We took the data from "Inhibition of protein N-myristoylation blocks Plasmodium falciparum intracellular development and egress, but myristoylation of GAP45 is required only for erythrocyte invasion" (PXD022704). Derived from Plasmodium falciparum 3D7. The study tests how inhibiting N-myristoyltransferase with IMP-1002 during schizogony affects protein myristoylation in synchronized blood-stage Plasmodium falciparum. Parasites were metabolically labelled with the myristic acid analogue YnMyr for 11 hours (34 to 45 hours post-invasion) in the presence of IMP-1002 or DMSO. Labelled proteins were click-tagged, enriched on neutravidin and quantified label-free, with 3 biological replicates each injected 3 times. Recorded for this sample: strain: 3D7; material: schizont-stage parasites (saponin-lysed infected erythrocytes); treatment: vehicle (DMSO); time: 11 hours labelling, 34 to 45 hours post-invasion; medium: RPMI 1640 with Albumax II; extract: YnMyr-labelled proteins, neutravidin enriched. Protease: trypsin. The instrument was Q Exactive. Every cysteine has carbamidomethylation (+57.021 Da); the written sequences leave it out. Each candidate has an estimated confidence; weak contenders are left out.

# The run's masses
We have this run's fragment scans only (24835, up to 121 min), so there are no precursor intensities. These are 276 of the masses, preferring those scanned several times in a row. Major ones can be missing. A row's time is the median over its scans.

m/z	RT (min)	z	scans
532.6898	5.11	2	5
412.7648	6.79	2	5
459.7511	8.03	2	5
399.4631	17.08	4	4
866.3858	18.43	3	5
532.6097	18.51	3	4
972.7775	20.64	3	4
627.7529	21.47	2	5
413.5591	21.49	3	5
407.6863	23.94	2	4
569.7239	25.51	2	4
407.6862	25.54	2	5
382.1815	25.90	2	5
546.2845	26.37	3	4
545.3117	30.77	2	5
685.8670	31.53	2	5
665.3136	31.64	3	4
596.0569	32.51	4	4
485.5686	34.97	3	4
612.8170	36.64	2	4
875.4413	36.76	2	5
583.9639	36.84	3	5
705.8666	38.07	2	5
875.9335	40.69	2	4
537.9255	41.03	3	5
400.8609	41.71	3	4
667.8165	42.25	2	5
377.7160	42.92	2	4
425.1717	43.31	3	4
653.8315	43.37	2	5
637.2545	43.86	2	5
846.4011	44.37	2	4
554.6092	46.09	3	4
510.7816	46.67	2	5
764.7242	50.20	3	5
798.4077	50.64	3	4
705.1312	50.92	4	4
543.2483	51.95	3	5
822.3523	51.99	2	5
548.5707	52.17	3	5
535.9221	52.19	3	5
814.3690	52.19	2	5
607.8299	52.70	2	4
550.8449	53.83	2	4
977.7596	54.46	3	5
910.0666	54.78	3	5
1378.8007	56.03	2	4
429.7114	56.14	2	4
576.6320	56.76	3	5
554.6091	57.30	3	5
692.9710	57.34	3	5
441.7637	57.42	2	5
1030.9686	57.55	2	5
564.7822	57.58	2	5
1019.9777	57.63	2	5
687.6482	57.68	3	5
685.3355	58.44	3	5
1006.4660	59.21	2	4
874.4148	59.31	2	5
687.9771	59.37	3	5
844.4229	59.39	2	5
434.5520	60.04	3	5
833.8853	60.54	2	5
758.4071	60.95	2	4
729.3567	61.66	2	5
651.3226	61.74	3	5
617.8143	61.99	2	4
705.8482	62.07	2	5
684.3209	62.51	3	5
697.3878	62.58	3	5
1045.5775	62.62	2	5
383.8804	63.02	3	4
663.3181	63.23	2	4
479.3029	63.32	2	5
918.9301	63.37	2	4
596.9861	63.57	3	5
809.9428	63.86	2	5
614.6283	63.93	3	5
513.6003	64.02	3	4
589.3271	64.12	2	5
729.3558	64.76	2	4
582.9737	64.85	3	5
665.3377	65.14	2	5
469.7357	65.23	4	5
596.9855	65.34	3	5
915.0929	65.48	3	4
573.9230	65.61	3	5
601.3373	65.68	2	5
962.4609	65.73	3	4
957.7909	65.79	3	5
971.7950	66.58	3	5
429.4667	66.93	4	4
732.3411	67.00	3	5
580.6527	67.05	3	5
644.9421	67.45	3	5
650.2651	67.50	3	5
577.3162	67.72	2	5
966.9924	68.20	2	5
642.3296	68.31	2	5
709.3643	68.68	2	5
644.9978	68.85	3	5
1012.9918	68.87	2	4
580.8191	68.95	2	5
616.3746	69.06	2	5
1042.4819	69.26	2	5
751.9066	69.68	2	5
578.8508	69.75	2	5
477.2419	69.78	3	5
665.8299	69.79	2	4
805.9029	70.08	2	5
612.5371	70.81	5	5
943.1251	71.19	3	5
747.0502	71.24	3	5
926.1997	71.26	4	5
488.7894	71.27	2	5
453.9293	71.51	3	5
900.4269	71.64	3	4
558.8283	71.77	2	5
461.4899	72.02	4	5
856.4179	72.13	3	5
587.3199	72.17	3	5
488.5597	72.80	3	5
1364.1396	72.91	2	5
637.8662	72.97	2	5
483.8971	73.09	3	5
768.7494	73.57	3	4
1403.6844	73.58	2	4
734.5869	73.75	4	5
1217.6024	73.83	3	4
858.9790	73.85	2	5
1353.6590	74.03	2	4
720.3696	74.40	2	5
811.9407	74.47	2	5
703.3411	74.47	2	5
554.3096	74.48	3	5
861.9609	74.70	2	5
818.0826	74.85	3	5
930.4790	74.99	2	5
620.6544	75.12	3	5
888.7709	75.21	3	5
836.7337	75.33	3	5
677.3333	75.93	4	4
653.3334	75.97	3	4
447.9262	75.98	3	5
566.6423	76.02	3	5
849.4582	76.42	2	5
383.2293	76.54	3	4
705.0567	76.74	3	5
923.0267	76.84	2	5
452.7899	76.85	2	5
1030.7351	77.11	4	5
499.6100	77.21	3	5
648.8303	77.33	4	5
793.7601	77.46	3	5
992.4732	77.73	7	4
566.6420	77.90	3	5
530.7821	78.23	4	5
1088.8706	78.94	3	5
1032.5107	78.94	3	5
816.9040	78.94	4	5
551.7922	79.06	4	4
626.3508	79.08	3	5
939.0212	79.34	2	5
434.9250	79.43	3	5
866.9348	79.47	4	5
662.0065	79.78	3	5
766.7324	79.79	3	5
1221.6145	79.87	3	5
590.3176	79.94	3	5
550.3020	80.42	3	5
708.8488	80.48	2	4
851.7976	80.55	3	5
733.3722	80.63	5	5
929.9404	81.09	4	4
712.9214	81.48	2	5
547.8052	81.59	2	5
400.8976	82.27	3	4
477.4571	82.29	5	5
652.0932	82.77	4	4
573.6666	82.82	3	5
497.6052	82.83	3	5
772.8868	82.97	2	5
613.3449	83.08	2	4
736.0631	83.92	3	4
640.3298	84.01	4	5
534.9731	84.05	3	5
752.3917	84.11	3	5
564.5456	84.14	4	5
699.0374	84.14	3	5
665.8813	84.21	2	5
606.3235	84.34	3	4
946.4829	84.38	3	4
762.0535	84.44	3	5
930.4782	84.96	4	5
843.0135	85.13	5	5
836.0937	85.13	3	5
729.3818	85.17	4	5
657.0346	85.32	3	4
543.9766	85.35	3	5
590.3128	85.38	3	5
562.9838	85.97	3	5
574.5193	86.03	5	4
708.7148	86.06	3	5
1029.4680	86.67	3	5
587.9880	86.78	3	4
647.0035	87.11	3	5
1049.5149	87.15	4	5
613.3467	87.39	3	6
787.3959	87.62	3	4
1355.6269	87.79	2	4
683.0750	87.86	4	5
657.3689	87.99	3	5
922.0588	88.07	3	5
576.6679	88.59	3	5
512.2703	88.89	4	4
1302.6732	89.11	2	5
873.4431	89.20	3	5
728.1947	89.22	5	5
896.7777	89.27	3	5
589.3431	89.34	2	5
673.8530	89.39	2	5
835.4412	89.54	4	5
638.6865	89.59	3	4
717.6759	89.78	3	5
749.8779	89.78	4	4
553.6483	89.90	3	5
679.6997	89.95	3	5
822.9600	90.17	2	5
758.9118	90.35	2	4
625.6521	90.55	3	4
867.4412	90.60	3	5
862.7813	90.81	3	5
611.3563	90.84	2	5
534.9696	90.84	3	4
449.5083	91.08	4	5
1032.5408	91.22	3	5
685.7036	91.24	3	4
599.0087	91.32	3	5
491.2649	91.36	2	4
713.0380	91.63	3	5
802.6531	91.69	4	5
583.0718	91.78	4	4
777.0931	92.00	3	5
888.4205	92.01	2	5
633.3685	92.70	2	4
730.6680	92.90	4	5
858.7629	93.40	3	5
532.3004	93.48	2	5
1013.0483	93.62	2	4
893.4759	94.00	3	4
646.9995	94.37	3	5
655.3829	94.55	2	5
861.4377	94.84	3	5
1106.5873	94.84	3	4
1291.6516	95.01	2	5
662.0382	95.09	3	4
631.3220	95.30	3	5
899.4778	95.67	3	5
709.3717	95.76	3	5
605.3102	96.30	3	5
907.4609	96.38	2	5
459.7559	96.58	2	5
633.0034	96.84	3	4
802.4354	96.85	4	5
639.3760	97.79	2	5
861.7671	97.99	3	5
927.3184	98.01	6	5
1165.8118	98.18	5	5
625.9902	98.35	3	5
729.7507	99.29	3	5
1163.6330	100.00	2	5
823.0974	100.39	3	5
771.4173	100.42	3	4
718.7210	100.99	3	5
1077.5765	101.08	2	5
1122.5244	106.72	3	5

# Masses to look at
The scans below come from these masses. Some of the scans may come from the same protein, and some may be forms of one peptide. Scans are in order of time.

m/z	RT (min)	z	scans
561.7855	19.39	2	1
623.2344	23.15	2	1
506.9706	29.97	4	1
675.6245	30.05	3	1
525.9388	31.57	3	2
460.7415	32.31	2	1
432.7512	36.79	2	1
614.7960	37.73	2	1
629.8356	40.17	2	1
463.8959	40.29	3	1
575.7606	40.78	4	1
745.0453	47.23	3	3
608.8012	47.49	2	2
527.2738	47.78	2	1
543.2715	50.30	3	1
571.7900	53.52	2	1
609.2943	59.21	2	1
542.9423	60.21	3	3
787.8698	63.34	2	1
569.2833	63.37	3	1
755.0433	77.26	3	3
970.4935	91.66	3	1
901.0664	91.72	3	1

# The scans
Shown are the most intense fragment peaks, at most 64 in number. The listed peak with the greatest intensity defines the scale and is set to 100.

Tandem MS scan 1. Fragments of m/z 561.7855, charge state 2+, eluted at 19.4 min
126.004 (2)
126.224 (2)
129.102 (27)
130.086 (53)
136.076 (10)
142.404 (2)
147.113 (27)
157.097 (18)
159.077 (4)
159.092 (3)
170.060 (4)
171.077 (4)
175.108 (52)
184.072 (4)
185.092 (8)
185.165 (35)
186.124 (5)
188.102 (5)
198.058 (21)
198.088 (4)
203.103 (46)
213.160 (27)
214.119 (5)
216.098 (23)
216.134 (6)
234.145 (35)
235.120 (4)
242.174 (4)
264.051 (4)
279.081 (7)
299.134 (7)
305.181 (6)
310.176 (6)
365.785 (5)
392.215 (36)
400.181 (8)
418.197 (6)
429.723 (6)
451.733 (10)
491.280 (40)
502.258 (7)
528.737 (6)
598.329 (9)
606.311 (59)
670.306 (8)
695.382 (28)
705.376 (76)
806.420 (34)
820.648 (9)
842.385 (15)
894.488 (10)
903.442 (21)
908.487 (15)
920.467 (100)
Matched peaks: 147.113: y1 | 234.145: y2 | 305.181: y3 | 392.215: y4 | 491.280: y5 | 606.311: y6 | 705.376: y7 | 806.420: y8 | 920.467: y9 | 203.103: b2 | 418.197: b4 | 129.102: y1-18 | 130.086: y1-17 | 216.134: y2-18 | 903.442: y9-17 | 451.733: y9-18^2 | 502.258: y10-18^2 | 185.092: b2-18 | 299.134: b3-18 | 400.181: b4-18 | 175.108: a2 | 159.077: int SA | 188.102: int TN-28 | 198.088: int TN-18 | 216.098: int TN
Shortlist:
1. TTNTVDVSASK - almost certain

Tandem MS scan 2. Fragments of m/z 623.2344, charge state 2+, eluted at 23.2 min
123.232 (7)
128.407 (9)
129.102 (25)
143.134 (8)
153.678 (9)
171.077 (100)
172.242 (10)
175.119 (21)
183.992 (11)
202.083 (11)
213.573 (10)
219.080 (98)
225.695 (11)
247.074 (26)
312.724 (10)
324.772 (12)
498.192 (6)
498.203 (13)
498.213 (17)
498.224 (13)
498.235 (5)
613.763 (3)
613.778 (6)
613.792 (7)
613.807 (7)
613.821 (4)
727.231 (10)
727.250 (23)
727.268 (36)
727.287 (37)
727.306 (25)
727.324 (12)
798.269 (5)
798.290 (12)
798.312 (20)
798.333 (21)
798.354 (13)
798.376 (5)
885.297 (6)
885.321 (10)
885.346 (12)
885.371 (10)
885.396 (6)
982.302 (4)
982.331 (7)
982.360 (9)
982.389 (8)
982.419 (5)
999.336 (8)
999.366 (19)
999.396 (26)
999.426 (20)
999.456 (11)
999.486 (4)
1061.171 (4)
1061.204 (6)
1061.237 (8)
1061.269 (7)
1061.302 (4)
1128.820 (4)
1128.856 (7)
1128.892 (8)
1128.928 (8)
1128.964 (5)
Matched peaks: 175.119: y1 | 498.213: y3 | 727.287: y5 | 798.312: y6 | 885.346: y7 | 999.396: y8 | 247.074: b2 | 982.360: y8-17 | 219.080: a2
Shortlist:
1. DMNSANDCYR - almost certain

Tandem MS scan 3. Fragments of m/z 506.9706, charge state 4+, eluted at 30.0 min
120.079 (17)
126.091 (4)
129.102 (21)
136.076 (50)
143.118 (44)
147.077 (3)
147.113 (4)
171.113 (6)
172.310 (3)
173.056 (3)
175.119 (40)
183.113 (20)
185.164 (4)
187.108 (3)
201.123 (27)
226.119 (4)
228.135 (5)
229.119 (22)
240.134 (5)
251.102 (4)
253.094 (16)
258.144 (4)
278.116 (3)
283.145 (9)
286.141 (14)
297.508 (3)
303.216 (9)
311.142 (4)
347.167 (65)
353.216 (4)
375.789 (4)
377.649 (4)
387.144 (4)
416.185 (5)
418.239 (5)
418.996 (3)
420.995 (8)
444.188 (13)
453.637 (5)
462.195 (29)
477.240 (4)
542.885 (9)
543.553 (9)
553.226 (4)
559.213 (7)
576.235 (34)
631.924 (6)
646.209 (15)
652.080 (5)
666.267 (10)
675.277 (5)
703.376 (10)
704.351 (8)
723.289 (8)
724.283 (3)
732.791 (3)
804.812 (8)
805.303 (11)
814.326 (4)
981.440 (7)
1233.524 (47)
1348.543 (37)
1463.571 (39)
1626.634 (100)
Matched peaks: 175.119: y1 | 347.167: y3 | 462.195: y4 | 576.235: y5 | 981.440: y8 | 1233.524: y10 | 1348.543: y11 | 1463.571: y12 | 1626.634: y13 | 542.885: y13^3 | 229.119: b2 | 286.141: b3 | 444.188: y4-18 | 559.213: y5-17 | 666.267: y11-17^2 | 723.289: y12-18^2 | 804.812: y13-18^2 | 805.303: y13-17^2 | 201.123: a2 | 258.144: a3 | 143.118: int GI-28 | 171.113: int GI | 173.056: int DG | 253.094: int DH | 278.116: int YN | 136.076: imm(Y)
Shortlist:
1. IDGIYDDHDYNKNN(+0.98)GDR - almost certain

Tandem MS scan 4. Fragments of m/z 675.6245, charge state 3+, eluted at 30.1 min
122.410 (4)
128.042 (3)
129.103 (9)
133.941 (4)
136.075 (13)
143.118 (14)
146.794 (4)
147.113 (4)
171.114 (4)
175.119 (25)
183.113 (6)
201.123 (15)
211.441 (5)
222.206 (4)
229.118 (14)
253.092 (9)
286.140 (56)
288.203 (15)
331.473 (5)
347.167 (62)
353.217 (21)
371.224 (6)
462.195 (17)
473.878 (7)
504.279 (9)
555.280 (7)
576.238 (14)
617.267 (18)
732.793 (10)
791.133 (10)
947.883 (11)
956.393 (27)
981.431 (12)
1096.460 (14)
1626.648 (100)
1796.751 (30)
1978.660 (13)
The same neutral mass as scan 3, at another charge and at about the same time. Recurring here: that scan's b2, b3, y1, y3, y4, y5, y8 and y13.
Matched peaks: 175.119: y1 | 347.167: y3 | 462.195: y4 | 576.238: y5 | 981.431: y8 | 1096.460: y9 | 617.267: y10^2 | 1626.648: y13 | 1796.751: y15 | 956.393: y16^2 | 229.118: b2 | 286.140: b3 | 947.883: y16-17^2 | 201.123: a2 | 143.118: int GI-28 | 171.114: int GI | 253.092: int DH | 136.075: imm(Y)
Shortlist:
1. IDGIYDDHDYNKNN(+0.98)GDR - almost certain

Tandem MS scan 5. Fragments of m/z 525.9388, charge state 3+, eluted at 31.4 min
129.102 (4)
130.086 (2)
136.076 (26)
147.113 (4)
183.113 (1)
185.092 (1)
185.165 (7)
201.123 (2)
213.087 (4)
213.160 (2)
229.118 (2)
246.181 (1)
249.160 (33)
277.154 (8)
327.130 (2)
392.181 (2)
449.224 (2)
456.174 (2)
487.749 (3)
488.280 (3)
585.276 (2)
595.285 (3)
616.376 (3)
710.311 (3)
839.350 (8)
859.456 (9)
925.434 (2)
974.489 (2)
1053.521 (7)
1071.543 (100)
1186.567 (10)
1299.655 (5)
Matched peaks: 147.113: y1 | 246.181: y2 | 488.280: y4 | 616.376: y5 | 859.456: y7 | 974.489: y8 | 487.749: y8^2 | 1071.543: y9 | 1186.567: y10 | 1299.655: y11 | 277.154: b2 | 129.102: y1-18 | 130.086: y1-17 | 1053.521: y9-18 | 585.276: y10-17^2 | 249.160: a2 | 185.092: int DP-28 | 201.123: int ID-28 | 213.087: int DP | 229.118: int ID | 327.130: int PDN | 392.181: int YID | 456.174: int PDNE | 136.076: imm(Y)
Shortlist:
1. LYIDPDNEKNQVK - almost certain

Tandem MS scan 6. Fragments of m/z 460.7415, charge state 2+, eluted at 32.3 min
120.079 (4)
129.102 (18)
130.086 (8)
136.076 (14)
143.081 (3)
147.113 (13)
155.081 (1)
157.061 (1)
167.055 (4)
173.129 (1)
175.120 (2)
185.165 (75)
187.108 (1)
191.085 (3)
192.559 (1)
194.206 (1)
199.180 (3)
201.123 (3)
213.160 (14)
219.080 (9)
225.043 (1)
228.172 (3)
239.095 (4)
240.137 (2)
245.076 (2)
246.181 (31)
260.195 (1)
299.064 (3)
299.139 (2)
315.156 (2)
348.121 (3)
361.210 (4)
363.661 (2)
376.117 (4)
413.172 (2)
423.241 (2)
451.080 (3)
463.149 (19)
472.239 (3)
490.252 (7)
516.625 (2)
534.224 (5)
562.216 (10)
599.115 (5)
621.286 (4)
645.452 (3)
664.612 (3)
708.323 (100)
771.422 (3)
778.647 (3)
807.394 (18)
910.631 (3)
Matched peaks: 147.113: y1 | 246.181: y2 | 361.210: y3 | 490.252: y4 | 621.286: y5 | 708.323: y6 | 807.394: y7 | 213.160: b2 | 129.102: y1-18 | 130.086: y1-17 | 228.172: y2-18 | 472.239: y4-18 | 185.165: a2 | 187.108: int VS | 191.085: int SM-28 | 219.080: int SM | 245.076: int ED | 348.121: int SME | 376.117: int MED | 463.149: int SMED
Shortlist:
1. IVSMEDVK - almost certain

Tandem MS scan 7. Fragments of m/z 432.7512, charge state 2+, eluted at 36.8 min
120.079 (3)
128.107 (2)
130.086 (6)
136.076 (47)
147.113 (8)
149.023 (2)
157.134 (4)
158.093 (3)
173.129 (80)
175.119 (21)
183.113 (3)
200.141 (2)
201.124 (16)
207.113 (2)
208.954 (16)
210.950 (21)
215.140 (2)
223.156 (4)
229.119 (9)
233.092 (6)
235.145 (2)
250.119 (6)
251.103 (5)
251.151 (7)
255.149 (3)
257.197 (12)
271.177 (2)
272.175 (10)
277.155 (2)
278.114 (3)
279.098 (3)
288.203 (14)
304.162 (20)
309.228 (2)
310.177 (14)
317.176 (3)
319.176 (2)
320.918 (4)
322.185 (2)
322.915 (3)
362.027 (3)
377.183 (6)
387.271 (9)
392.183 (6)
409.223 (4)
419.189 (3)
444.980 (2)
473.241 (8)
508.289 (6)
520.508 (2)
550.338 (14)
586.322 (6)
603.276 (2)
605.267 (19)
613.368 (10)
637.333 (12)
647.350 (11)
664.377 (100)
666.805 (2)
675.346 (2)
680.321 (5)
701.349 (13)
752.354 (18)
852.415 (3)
Matched peaks: 175.119: y1 | 288.203: y2 | 387.271: y3 | 550.338: y4 | 664.377: y5 | 201.124: b2 | 158.093: y1-17 | 271.177: y2-17 | 647.350: y5-17 | 183.113: b2-18 | 173.129: a2 | 250.119: int NY-28 | 278.114: int NY | 377.183: int NYV | 136.076: imm(Y)
Shortlist:
1. SINYVIR - highly likely

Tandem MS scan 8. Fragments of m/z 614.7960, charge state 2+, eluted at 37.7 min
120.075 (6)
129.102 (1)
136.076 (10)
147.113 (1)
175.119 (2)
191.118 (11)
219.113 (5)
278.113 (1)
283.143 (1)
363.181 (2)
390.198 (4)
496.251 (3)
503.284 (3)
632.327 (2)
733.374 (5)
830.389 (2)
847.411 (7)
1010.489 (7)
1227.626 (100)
Matched peaks: 147.113: y1 | 390.198: y3 | 503.284: y4 | 632.327: y5 | 733.374: y6 | 847.411: y7 | 1010.489: y8 | 219.113: b2 | 129.102: y1-18 | 830.389: y7-17 | 191.118: a2 | 136.076: imm(Y)
Shortlist:
1. AFYNTEINEK - almost certain

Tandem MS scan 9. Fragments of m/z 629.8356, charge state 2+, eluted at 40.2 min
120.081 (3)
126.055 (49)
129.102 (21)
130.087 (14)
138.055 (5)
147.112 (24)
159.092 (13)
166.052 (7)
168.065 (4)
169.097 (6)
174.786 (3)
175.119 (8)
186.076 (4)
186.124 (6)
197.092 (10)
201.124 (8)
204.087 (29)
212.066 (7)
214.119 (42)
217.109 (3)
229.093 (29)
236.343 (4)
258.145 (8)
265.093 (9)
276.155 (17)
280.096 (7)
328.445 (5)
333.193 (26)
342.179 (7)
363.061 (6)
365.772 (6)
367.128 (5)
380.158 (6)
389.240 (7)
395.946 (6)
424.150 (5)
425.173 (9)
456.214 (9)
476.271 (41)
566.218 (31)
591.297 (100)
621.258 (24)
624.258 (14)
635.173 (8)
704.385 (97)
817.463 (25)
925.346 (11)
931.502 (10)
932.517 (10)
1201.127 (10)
Matched peaks: 147.112: y1 | 276.155: y2 | 389.240: y3 | 476.271: y4 | 591.297: y5 | 704.385: y6 | 817.463: y7 | 931.502: y8 | 214.119: b2 | 129.102: y1-18 | 130.087: y1-17 | 258.145: y2-18 | 197.092: b2-17 | 425.173: b4-17 | 186.124: a2 | 201.124: int SI | 229.093: int NN | 342.179: int NNL
Shortlist:
1. VNNNLLN(+0.98)SIEK - almost certain

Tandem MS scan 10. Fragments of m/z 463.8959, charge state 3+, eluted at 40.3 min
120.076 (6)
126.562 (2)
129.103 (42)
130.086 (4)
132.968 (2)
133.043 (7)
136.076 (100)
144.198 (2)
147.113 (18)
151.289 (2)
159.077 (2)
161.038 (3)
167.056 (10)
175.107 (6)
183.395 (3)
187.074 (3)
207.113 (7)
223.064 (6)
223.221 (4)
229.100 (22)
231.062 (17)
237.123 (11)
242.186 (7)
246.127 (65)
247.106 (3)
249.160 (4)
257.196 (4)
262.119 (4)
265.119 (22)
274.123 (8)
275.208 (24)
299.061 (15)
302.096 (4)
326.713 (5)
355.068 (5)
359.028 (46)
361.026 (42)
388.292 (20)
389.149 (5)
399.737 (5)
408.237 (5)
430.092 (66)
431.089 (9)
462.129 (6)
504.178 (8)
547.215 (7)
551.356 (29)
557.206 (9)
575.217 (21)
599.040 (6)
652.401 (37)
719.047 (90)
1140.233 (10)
Matched peaks: 147.113: y1 | 275.208: y2 | 388.292: y3 | 551.356: y4 | 652.401: y5 | 408.237: y6^2 | 274.123: b2 | 389.149: b3 | 504.178: b4 | 575.217: b5 | 129.103: y1-18 | 130.086: y1-17 | 257.196: y2-18 | 557.206: b5-18 | 133.043: a1 | 246.127: a2 | 547.215: a5 | 159.077: int DA-28 | 187.074: int DA | 231.062: int DD | 237.123: int YT-28 | 242.186: int IK | 247.106: int YT-18 | 265.119: int YT | 302.096: int DDA | 136.076: imm(Y)
Shortlist:
1. CLDDAYTYIKK - almost certain

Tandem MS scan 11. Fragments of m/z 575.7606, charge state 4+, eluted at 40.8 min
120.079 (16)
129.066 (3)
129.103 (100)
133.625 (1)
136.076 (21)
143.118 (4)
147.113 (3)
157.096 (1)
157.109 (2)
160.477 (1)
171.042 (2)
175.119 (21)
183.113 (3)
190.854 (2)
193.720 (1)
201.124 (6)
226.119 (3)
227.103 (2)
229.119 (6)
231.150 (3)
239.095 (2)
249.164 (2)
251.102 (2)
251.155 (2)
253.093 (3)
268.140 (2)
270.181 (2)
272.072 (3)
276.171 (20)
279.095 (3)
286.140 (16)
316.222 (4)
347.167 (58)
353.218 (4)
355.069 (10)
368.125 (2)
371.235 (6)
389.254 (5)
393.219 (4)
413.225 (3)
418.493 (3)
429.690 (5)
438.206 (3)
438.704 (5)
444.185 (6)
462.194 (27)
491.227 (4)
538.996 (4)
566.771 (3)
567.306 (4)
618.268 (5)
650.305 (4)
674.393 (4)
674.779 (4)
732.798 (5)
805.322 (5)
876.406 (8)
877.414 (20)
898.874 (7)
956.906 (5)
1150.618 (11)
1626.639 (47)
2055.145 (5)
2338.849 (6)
Against scan 3, this peptide measures about 275.16 Da heavier. Recurring here: that scan's y1, y3, y4 and y13.
Matched peaks: 175.119: y1 | 347.167: y3 | 462.194: y4 | 491.227: y8^2 | 674.779: y11^2 | 1626.639: y13 | 898.874: y15^2 | 538.996: y18^4 | 276.171: b2 | 389.254: b3 | 674.393: b6 | 157.109: y1-18 | 444.185: y4-18 | 201.124: int ID-28 | 229.119: int ID | 251.102: int YD-28 | 253.093: int DH | 279.095: int YD | 286.140: int IDG | 120.079: imm(F) | 136.076: imm(Y)
Shortlist:
1. FKIDGIYDDHDYNKNN(+0.98)GDR - almost certain

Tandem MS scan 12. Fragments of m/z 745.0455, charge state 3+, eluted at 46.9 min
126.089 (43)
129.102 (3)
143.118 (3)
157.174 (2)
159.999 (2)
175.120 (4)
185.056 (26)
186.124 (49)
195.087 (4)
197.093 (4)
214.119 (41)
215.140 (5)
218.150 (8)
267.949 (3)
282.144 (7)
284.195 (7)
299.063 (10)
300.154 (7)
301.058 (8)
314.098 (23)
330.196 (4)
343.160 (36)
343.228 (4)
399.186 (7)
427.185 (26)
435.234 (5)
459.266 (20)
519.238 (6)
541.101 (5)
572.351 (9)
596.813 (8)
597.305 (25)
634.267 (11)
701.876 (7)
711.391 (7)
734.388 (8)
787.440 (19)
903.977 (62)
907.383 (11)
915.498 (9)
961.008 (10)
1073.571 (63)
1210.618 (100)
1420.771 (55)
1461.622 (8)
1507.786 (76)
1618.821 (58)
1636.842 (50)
Matched peaks: no ion series assigned
Shortlist: none found

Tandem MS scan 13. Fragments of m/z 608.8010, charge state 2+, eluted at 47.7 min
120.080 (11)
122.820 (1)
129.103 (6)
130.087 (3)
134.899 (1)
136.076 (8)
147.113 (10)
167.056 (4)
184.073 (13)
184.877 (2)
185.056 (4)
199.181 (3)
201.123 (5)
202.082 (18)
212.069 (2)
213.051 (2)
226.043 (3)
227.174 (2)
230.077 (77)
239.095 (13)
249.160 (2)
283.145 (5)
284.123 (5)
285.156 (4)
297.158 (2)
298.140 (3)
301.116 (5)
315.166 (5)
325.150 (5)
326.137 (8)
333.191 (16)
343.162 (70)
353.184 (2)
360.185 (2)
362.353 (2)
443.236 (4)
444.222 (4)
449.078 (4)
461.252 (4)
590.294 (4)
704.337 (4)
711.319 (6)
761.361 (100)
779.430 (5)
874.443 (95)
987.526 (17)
Matched peaks: 147.113: y1 | 333.191: y2 | 461.252: y3 | 590.294: y4 | 704.337: y5 | 761.361: y6 | 874.443: y7 | 987.526: y8 | 230.077: b2 | 343.162: b3 | 129.103: y1-18 | 130.087: y1-17 | 444.222: y3-17 | 212.069: b2-18 | 213.051: b2-17 | 325.150: b3-18 | 326.137: b3-17 | 202.082: a2 | 315.166: a3 | 199.181: int IL-28 | 227.174: int IL | 285.156: int LGN | 301.116: int GNE
Shortlist:
1. NDILGNEQWK - almost certain

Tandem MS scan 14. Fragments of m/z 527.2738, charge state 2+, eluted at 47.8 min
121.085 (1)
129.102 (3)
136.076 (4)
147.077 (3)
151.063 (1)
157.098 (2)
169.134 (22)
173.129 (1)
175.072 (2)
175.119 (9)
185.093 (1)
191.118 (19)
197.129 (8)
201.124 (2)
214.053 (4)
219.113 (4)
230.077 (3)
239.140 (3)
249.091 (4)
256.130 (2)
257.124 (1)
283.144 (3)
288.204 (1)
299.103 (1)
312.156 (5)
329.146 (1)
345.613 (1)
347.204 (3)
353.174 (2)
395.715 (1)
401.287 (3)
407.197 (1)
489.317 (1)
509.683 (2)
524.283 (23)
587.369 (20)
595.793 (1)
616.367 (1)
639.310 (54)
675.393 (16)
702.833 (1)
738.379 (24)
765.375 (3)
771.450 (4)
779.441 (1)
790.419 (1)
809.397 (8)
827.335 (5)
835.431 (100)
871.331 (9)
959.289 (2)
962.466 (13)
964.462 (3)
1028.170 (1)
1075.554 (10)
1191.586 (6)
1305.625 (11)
Matched peaks: 175.119: y1 | 524.283: y4 | 639.310: y5 | 738.379: y6 | 835.431: y7 | 219.113: b2 | 191.118: a2 | 169.134: int PV-28 | 197.129: int PV | 312.156: int PVD | 136.076: imm(Y)
Shortlist:
1. AFPVDSYVR - highly likely

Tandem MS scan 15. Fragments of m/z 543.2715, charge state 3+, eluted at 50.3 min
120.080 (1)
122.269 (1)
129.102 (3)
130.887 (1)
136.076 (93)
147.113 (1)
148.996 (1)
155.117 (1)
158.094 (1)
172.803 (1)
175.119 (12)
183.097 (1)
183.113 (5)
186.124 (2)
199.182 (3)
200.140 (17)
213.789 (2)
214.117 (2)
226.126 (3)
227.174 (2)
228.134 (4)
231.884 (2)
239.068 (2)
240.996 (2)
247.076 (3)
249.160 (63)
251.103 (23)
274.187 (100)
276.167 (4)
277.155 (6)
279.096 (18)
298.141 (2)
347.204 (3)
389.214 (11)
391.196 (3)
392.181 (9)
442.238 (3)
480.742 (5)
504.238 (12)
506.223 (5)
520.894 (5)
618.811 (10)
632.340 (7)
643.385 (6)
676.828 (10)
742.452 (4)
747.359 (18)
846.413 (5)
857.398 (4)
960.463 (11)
Matched peaks: 175.119: y1 | 274.187: y2 | 389.214: y3 | 504.238: y4 | 632.340: y5 | 747.359: y6 | 960.463: y8 | 480.742: y8^2 | 618.811: y10^2 | 277.155: b2 | 392.181: b3 | 158.094: y1-17 | 249.160: a2 | 186.124: int NV-28 | 200.140: int LN-28 | 214.117: int NV | 228.134: int LN | 251.103: int DY-28 | 279.096: int DY | 391.196: int YLN | 506.223: int DYLN | 136.076: imm(Y)
Shortlist:
1. YLDYLNVDKN(+0.98)DVR - almost certain

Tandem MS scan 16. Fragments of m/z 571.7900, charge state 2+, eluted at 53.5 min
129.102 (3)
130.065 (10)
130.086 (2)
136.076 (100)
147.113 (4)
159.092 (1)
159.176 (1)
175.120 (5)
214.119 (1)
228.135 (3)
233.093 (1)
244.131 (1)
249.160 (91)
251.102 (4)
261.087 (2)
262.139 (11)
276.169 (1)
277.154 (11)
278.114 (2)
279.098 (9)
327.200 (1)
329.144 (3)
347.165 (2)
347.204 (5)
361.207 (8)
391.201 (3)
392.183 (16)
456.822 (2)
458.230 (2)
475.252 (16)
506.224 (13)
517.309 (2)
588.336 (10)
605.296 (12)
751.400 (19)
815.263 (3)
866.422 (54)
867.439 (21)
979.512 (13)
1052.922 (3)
Against scan 15, the neutral mass is about 485.23 Da lighter. The peaks in common include scan 15's b2 and b3. Moved by the same mass: scan 15's y5 to 147.113 (y1 here), y6 to 262.139 (y2 here).
Matched peaks: 147.113: y1 | 262.139: y2 | 361.207: y3 | 475.252: y4 | 588.336: y5 | 751.400: y6 | 866.422: y7 | 979.512: y8 | 277.154: b2 | 392.183: b3 | 129.102: y1-18 | 130.086: y1-17 | 244.131: y2-18 | 458.230: y4-17 | 249.160: a2 | 214.119: int NV | 228.135: int LN | 251.102: int DY-28 | 279.098: int DY | 327.200: int LNV | 329.144: int NVD | 506.224: int DYLN | 136.076: imm(Y)
Shortlist:
1. YLDYLNVDK - almost certain

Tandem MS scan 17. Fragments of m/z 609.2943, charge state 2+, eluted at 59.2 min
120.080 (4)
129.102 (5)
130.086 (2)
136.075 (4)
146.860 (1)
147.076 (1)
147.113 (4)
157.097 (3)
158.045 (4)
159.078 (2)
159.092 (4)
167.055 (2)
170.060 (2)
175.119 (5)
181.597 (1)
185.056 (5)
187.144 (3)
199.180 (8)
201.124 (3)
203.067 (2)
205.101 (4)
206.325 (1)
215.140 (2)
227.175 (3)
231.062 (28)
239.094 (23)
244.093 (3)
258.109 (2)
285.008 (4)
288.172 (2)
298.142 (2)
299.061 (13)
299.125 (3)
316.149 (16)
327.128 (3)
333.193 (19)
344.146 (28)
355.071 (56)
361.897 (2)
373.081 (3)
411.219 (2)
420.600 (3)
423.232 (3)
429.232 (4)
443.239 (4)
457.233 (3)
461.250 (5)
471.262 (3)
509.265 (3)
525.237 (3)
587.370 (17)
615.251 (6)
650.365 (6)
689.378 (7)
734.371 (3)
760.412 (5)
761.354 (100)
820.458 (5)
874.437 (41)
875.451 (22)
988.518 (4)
Compared with scan 13, the neutral mass is about 0.99 Da heavier. The peaks in common include that scan's y1, y2, y3, y6 and y7. Shifted by that mass: scan 13's b2 to 231.062, b3 to 344.146.
Matched peaks: 147.113: y1 | 333.193: y2 | 461.250: y3 | 761.354: y6 | 874.437: y7 | 231.062: b2 | 344.146: b3 | 457.233: b4 | 129.102: y1-18 | 130.086: y1-17 | 443.239: y3-18 | 203.067: a2 | 316.149: a3 | 429.232: a4 | 199.180: int IL-28 | 227.175: int IL | 244.093: int NE | 258.109: int EQ | 159.092: imm(W)
Shortlist:
1. N(+0.98)DILGNEQWK - almost certain

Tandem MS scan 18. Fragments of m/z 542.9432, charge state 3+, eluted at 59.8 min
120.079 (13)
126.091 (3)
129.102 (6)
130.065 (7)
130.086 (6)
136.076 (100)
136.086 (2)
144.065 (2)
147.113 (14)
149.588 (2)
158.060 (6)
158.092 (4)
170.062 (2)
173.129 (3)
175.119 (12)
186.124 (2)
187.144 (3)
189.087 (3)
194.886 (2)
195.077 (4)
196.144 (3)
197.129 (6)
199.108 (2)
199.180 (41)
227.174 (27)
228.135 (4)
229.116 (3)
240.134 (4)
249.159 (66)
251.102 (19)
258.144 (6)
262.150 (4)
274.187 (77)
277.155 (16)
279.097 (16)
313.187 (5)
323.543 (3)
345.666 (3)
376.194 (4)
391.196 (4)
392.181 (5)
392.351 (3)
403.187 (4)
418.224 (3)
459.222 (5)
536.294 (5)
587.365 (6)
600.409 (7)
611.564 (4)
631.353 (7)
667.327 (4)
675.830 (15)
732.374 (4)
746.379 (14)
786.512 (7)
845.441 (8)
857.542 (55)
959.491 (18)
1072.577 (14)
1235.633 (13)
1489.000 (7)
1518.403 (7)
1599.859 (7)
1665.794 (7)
Compared with scan 15, the neutral mass is about 0.98 Da lighter. Shared peaks include that scan's b2, b3, y1 and y2. Shifted by that mass: scan 15's y5 to 631.353, y6 to 746.379, y8 to 959.491.
Matched peaks: 175.119: y1 | 274.187: y2 | 631.353: y5 | 746.379: y6 | 845.441: y7 | 959.491: y8 | 1072.577: y9 | 1235.633: y10 | 675.830: y11^2 | 732.374: y12^2 | 277.155: b2 | 392.181: b3 | 158.092: y1-17 | 667.327: y11-17^2 | 249.159: a2 | 228.135: int LN | 251.102: int DY-28 | 279.097: int DY | 391.196: int YLN | 136.076: imm(Y)
Shortlist:
1. YLDYLNVDKNDVR - almost certain

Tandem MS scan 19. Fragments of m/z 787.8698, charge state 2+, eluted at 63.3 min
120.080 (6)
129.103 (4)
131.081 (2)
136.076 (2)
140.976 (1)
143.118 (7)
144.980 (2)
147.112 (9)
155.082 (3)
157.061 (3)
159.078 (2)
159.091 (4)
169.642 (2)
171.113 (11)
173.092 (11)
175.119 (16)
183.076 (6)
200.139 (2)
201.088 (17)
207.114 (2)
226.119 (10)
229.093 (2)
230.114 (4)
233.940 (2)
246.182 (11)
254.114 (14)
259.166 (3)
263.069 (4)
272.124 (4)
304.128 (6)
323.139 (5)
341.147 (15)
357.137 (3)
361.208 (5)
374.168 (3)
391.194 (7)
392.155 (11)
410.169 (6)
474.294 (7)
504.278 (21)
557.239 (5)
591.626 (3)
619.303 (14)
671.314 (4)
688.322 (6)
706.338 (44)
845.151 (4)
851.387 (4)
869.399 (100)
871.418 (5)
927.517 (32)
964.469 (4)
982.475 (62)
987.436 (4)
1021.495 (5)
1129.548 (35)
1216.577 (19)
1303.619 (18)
Matched peaks: 175.119: y1 | 391.194: y3 | 504.278: y4 | 619.303: y5 | 982.475: y8 | 1129.548: y9 | 1216.577: y10 | 1303.619: y11 | 201.088: b2 | 272.124: b3 | 706.338: b7 | 869.399: b8 | 374.168: y3-17 | 964.469: y8-18 | 183.076: b2-18 | 254.114: b3-18 | 341.147: b4-18 | 688.322: b7-18 | 851.387: b8-18 | 173.092: a2 | 131.081: int AS-28 | 159.078: int AS | 230.114: int AAS | 120.080: imm(F) | 136.076: imm(Y)
Shortlist:
1. EAASSFLYSDLTDR - almost certain

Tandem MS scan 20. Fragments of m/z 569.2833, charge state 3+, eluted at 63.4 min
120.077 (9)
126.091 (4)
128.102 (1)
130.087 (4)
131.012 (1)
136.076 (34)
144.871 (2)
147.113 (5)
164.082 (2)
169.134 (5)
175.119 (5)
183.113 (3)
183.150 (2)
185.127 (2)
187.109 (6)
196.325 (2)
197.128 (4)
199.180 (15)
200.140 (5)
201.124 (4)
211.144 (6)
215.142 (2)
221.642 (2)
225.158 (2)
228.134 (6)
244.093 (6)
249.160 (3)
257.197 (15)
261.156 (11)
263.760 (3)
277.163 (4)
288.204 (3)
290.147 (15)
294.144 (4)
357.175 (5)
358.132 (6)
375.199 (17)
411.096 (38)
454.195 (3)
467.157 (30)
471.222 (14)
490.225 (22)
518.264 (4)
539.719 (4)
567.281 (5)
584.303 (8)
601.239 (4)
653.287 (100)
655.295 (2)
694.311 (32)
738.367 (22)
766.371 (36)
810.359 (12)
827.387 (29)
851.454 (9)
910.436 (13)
Matched peaks: 147.113: y1 | 261.156: y2 | 375.199: y3 | 490.225: y4 | 653.287: y5 | 766.371: y6 | 228.134: b2 | 471.222: b4 | 584.303: b5 | 827.387: b7 | 130.087: y1-17 | 454.195: b4-17 | 567.281: b5-17 | 810.359: b7-17 | 200.140: a2 | 244.093: int QD | 357.175: int QDI | 136.076: imm(Y)
Shortlist:
1. LNQDIENLLYDNNK - almost certain

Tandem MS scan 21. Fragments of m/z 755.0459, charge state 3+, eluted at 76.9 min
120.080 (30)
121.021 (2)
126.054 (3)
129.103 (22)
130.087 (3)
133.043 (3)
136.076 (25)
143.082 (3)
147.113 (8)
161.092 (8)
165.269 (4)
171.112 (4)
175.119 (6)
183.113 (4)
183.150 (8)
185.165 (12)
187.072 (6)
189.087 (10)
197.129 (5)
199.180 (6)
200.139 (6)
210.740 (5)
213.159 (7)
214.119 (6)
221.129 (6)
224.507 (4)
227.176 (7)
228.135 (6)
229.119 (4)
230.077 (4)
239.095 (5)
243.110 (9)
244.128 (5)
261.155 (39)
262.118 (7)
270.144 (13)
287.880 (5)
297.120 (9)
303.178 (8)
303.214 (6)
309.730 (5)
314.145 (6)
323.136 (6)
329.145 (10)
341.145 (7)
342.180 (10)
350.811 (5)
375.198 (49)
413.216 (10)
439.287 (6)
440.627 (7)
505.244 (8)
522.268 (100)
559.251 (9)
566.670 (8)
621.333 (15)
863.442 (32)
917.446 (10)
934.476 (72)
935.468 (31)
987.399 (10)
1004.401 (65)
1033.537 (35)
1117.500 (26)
Matched peaks: 147.113: y1 | 261.155: y2 | 375.198: y3 | 522.268: y4 | 621.333: y5 | 863.442: y7 | 934.476: y8 | 1033.537: y9 | 189.087: b2 | 1117.500: b11 | 129.103: y1-18 | 130.087: y1-17 | 244.128: y2-17 | 505.244: y4-17 | 917.446: y8-17 | 270.144: b3-18 | 987.399: b10-17 | 161.092: a2 | 171.112: int VA | 185.165: int LV-28 | 199.180: int IL-28 | 200.139: int QV-28 | 213.159: int LV | 214.119: int VN | 227.176: int IL | 228.135: int QV | 229.119: int VE | 230.077: int ND | 243.110: int NQ | 262.118: int FN | 314.145: int ANQ | 329.145: int VND | 413.216: int VANQ | 120.080: imm(F)
Shortlist:
1. TSVNDSDGVEILVANQVFNNK - almost certain

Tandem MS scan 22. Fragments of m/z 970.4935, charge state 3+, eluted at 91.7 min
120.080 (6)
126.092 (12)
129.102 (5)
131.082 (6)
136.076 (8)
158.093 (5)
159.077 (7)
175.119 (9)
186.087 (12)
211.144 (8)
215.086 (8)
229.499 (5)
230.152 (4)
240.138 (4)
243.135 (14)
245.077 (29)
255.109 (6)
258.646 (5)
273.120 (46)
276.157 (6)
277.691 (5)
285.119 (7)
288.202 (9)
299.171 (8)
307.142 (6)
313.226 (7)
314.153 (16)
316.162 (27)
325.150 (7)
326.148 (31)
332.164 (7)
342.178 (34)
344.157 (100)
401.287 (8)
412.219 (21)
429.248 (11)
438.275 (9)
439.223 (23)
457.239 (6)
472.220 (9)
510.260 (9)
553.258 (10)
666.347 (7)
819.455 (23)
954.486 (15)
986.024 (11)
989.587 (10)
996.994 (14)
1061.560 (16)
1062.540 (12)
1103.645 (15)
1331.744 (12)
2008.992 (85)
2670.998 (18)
Matched peaks: 276.157: y2 | 439.223: y3 | 510.260: y4 | 954.486: y8 | 2008.992: y17 | 1061.560: y18^2 | 159.077: b2 | 273.120: b3 | 344.157: b4 | 457.239: b5 | 129.102: y1-18 | 255.109: b3-18 | 326.148: b4-18 | 131.082: a2 | 316.162: a4 | 429.248: a5 | 158.093: int AN-28 | 186.087: int AN | 211.144: int IP | 299.171: int NAI | 314.153: int MTV-18 | 332.164: int MTV | 438.275: int PLLN | 136.076: imm(Y)
Shortlist:
1. SANAIMTVIPLLNSHTYEPYALAYEK - highly likely

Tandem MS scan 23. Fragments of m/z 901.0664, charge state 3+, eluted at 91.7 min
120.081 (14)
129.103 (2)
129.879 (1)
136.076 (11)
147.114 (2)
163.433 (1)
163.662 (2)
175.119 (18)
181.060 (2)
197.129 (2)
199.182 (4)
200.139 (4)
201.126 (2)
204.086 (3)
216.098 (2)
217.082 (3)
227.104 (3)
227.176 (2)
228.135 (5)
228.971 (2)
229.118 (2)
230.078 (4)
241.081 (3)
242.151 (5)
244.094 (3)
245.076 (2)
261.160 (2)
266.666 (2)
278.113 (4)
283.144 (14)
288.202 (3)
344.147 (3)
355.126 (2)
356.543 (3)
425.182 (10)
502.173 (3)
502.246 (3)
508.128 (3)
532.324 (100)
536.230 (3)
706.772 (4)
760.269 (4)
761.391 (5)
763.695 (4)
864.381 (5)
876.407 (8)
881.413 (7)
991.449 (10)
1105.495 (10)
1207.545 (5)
Matched peaks: 175.119: y1 | 288.202: y2 | 532.324: y4 | 266.666: y4^2 | 761.391: y6 | 991.449: y8 | 1105.495: y9 | 425.182: b3 | 881.413: b7 | 864.381: b7-17 | 283.144: a2 | 199.182: int II-28 | 200.139: int NL-28 | 216.098: int TN | 217.082: int DE-28 | 227.176: int II | 228.135: int NL | 229.118: int LD | 230.078: int ND | 242.151: int IQ | 244.094: int QD | 245.076: int DE | 261.160: int FI | 278.113: int YN | 344.147: int LDD | 120.081: imm(F) | 136.076: imm(Y)
Shortlist:
1. FYNLDDIIQDEETNDDNDPFIR - highly likely

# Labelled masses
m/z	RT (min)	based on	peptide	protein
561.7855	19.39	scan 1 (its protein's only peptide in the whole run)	TTNTVDVSASK	MSP7-like protein (C0H5F3) (rests on one peptide)
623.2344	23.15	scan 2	DMNSANDCYR	Coatomer subunit gamma (Q8IHR6)
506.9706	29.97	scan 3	IDGIYDDHDYNKNN(+0.98)GDR	Alkaline phosphatase, putative (Q8I328)
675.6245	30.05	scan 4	IDGIYDDHDYNKNN(+0.98)GDR	Alkaline phosphatase, putative (Q8I328)
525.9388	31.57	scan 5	LYIDPDNEKNQVK	Alkaline phosphatase, putative (Q8I328)
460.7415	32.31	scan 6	IVSMEDVK	NCR1
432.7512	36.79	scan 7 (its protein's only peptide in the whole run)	SINYVIR	Basal complex transmembrane protein 1 (C6KSW1) (rests on one peptide)
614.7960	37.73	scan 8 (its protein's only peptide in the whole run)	AFYNTEINEK	HSP20-like chaperone, putative (Q8IKB0) (rests on one peptide)
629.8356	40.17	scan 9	VNNNLLN(+0.98)SIEK	Alkaline phosphatase, putative (Q8I328)
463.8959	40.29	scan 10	CLDDAYTYIKK	Alkaline phosphatase, putative (Q8I328)
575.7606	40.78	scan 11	FKIDGIYDDHDYNKNN(+0.98)GDR	Alkaline phosphatase, putative (Q8I328)
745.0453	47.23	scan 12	no label	-
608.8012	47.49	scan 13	NDILGNEQWK	Alkaline phosphatase, putative (Q8I328)
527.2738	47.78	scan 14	AFPVDSYVR	NCR1
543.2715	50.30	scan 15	YLDYLNVDKN(+0.98)DVR	Alkaline phosphatase, putative (Q8I328)
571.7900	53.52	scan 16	YLDYLNVDK	Alkaline phosphatase, putative (Q8I328)
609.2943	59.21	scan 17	N(+0.98)DILGNEQWK	Alkaline phosphatase, putative (Q8I328)
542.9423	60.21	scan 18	YLDYLNVDKNDVR	Alkaline phosphatase, putative (Q8I328)
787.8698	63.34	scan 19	EAASSFLYSDLTDR	NCR1
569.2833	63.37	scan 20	LNQDIENLLYDNNK	Coatomer subunit gamma (Q8IHR6)
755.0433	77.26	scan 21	TSVNDSDGVEILVANQVFNNK	Alkaline phosphatase, putative (Q8I328)
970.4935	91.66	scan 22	SANAIMTVIPLLNSHTYEPYALAYEK	NCR1
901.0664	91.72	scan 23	FYNLDDIIQDEETNDDNDPFIR	NCR1

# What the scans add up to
- Scans 2 and 20: 2 peptides of Coatomer subunit gamma (PF3D7_1145100, Q8IHR6). These scans cover residues 124-133 and 439-452 of its 1068 residues.
- Scans 3, 4, 5, 9, 10, 11, 13, 15, 16, 17, 18 and 21: 9 peptides of Alkaline phosphatase, putative (PF3D7_0912400, Q8I328). These scans cover residues 45-55, 77-87, 98-116, 128-140, 151-163, 212-221 and 357-377 of its 446 residues.
- Scans 6, 14, 19, 22 and 23: 5 peptides of Niemann-Pick type C1-related protein (NCR1, Q8I266). These scans cover residues 419-444, 452-473, 772-779, 1108-1116 and 1155-1168 of its 1470 residues.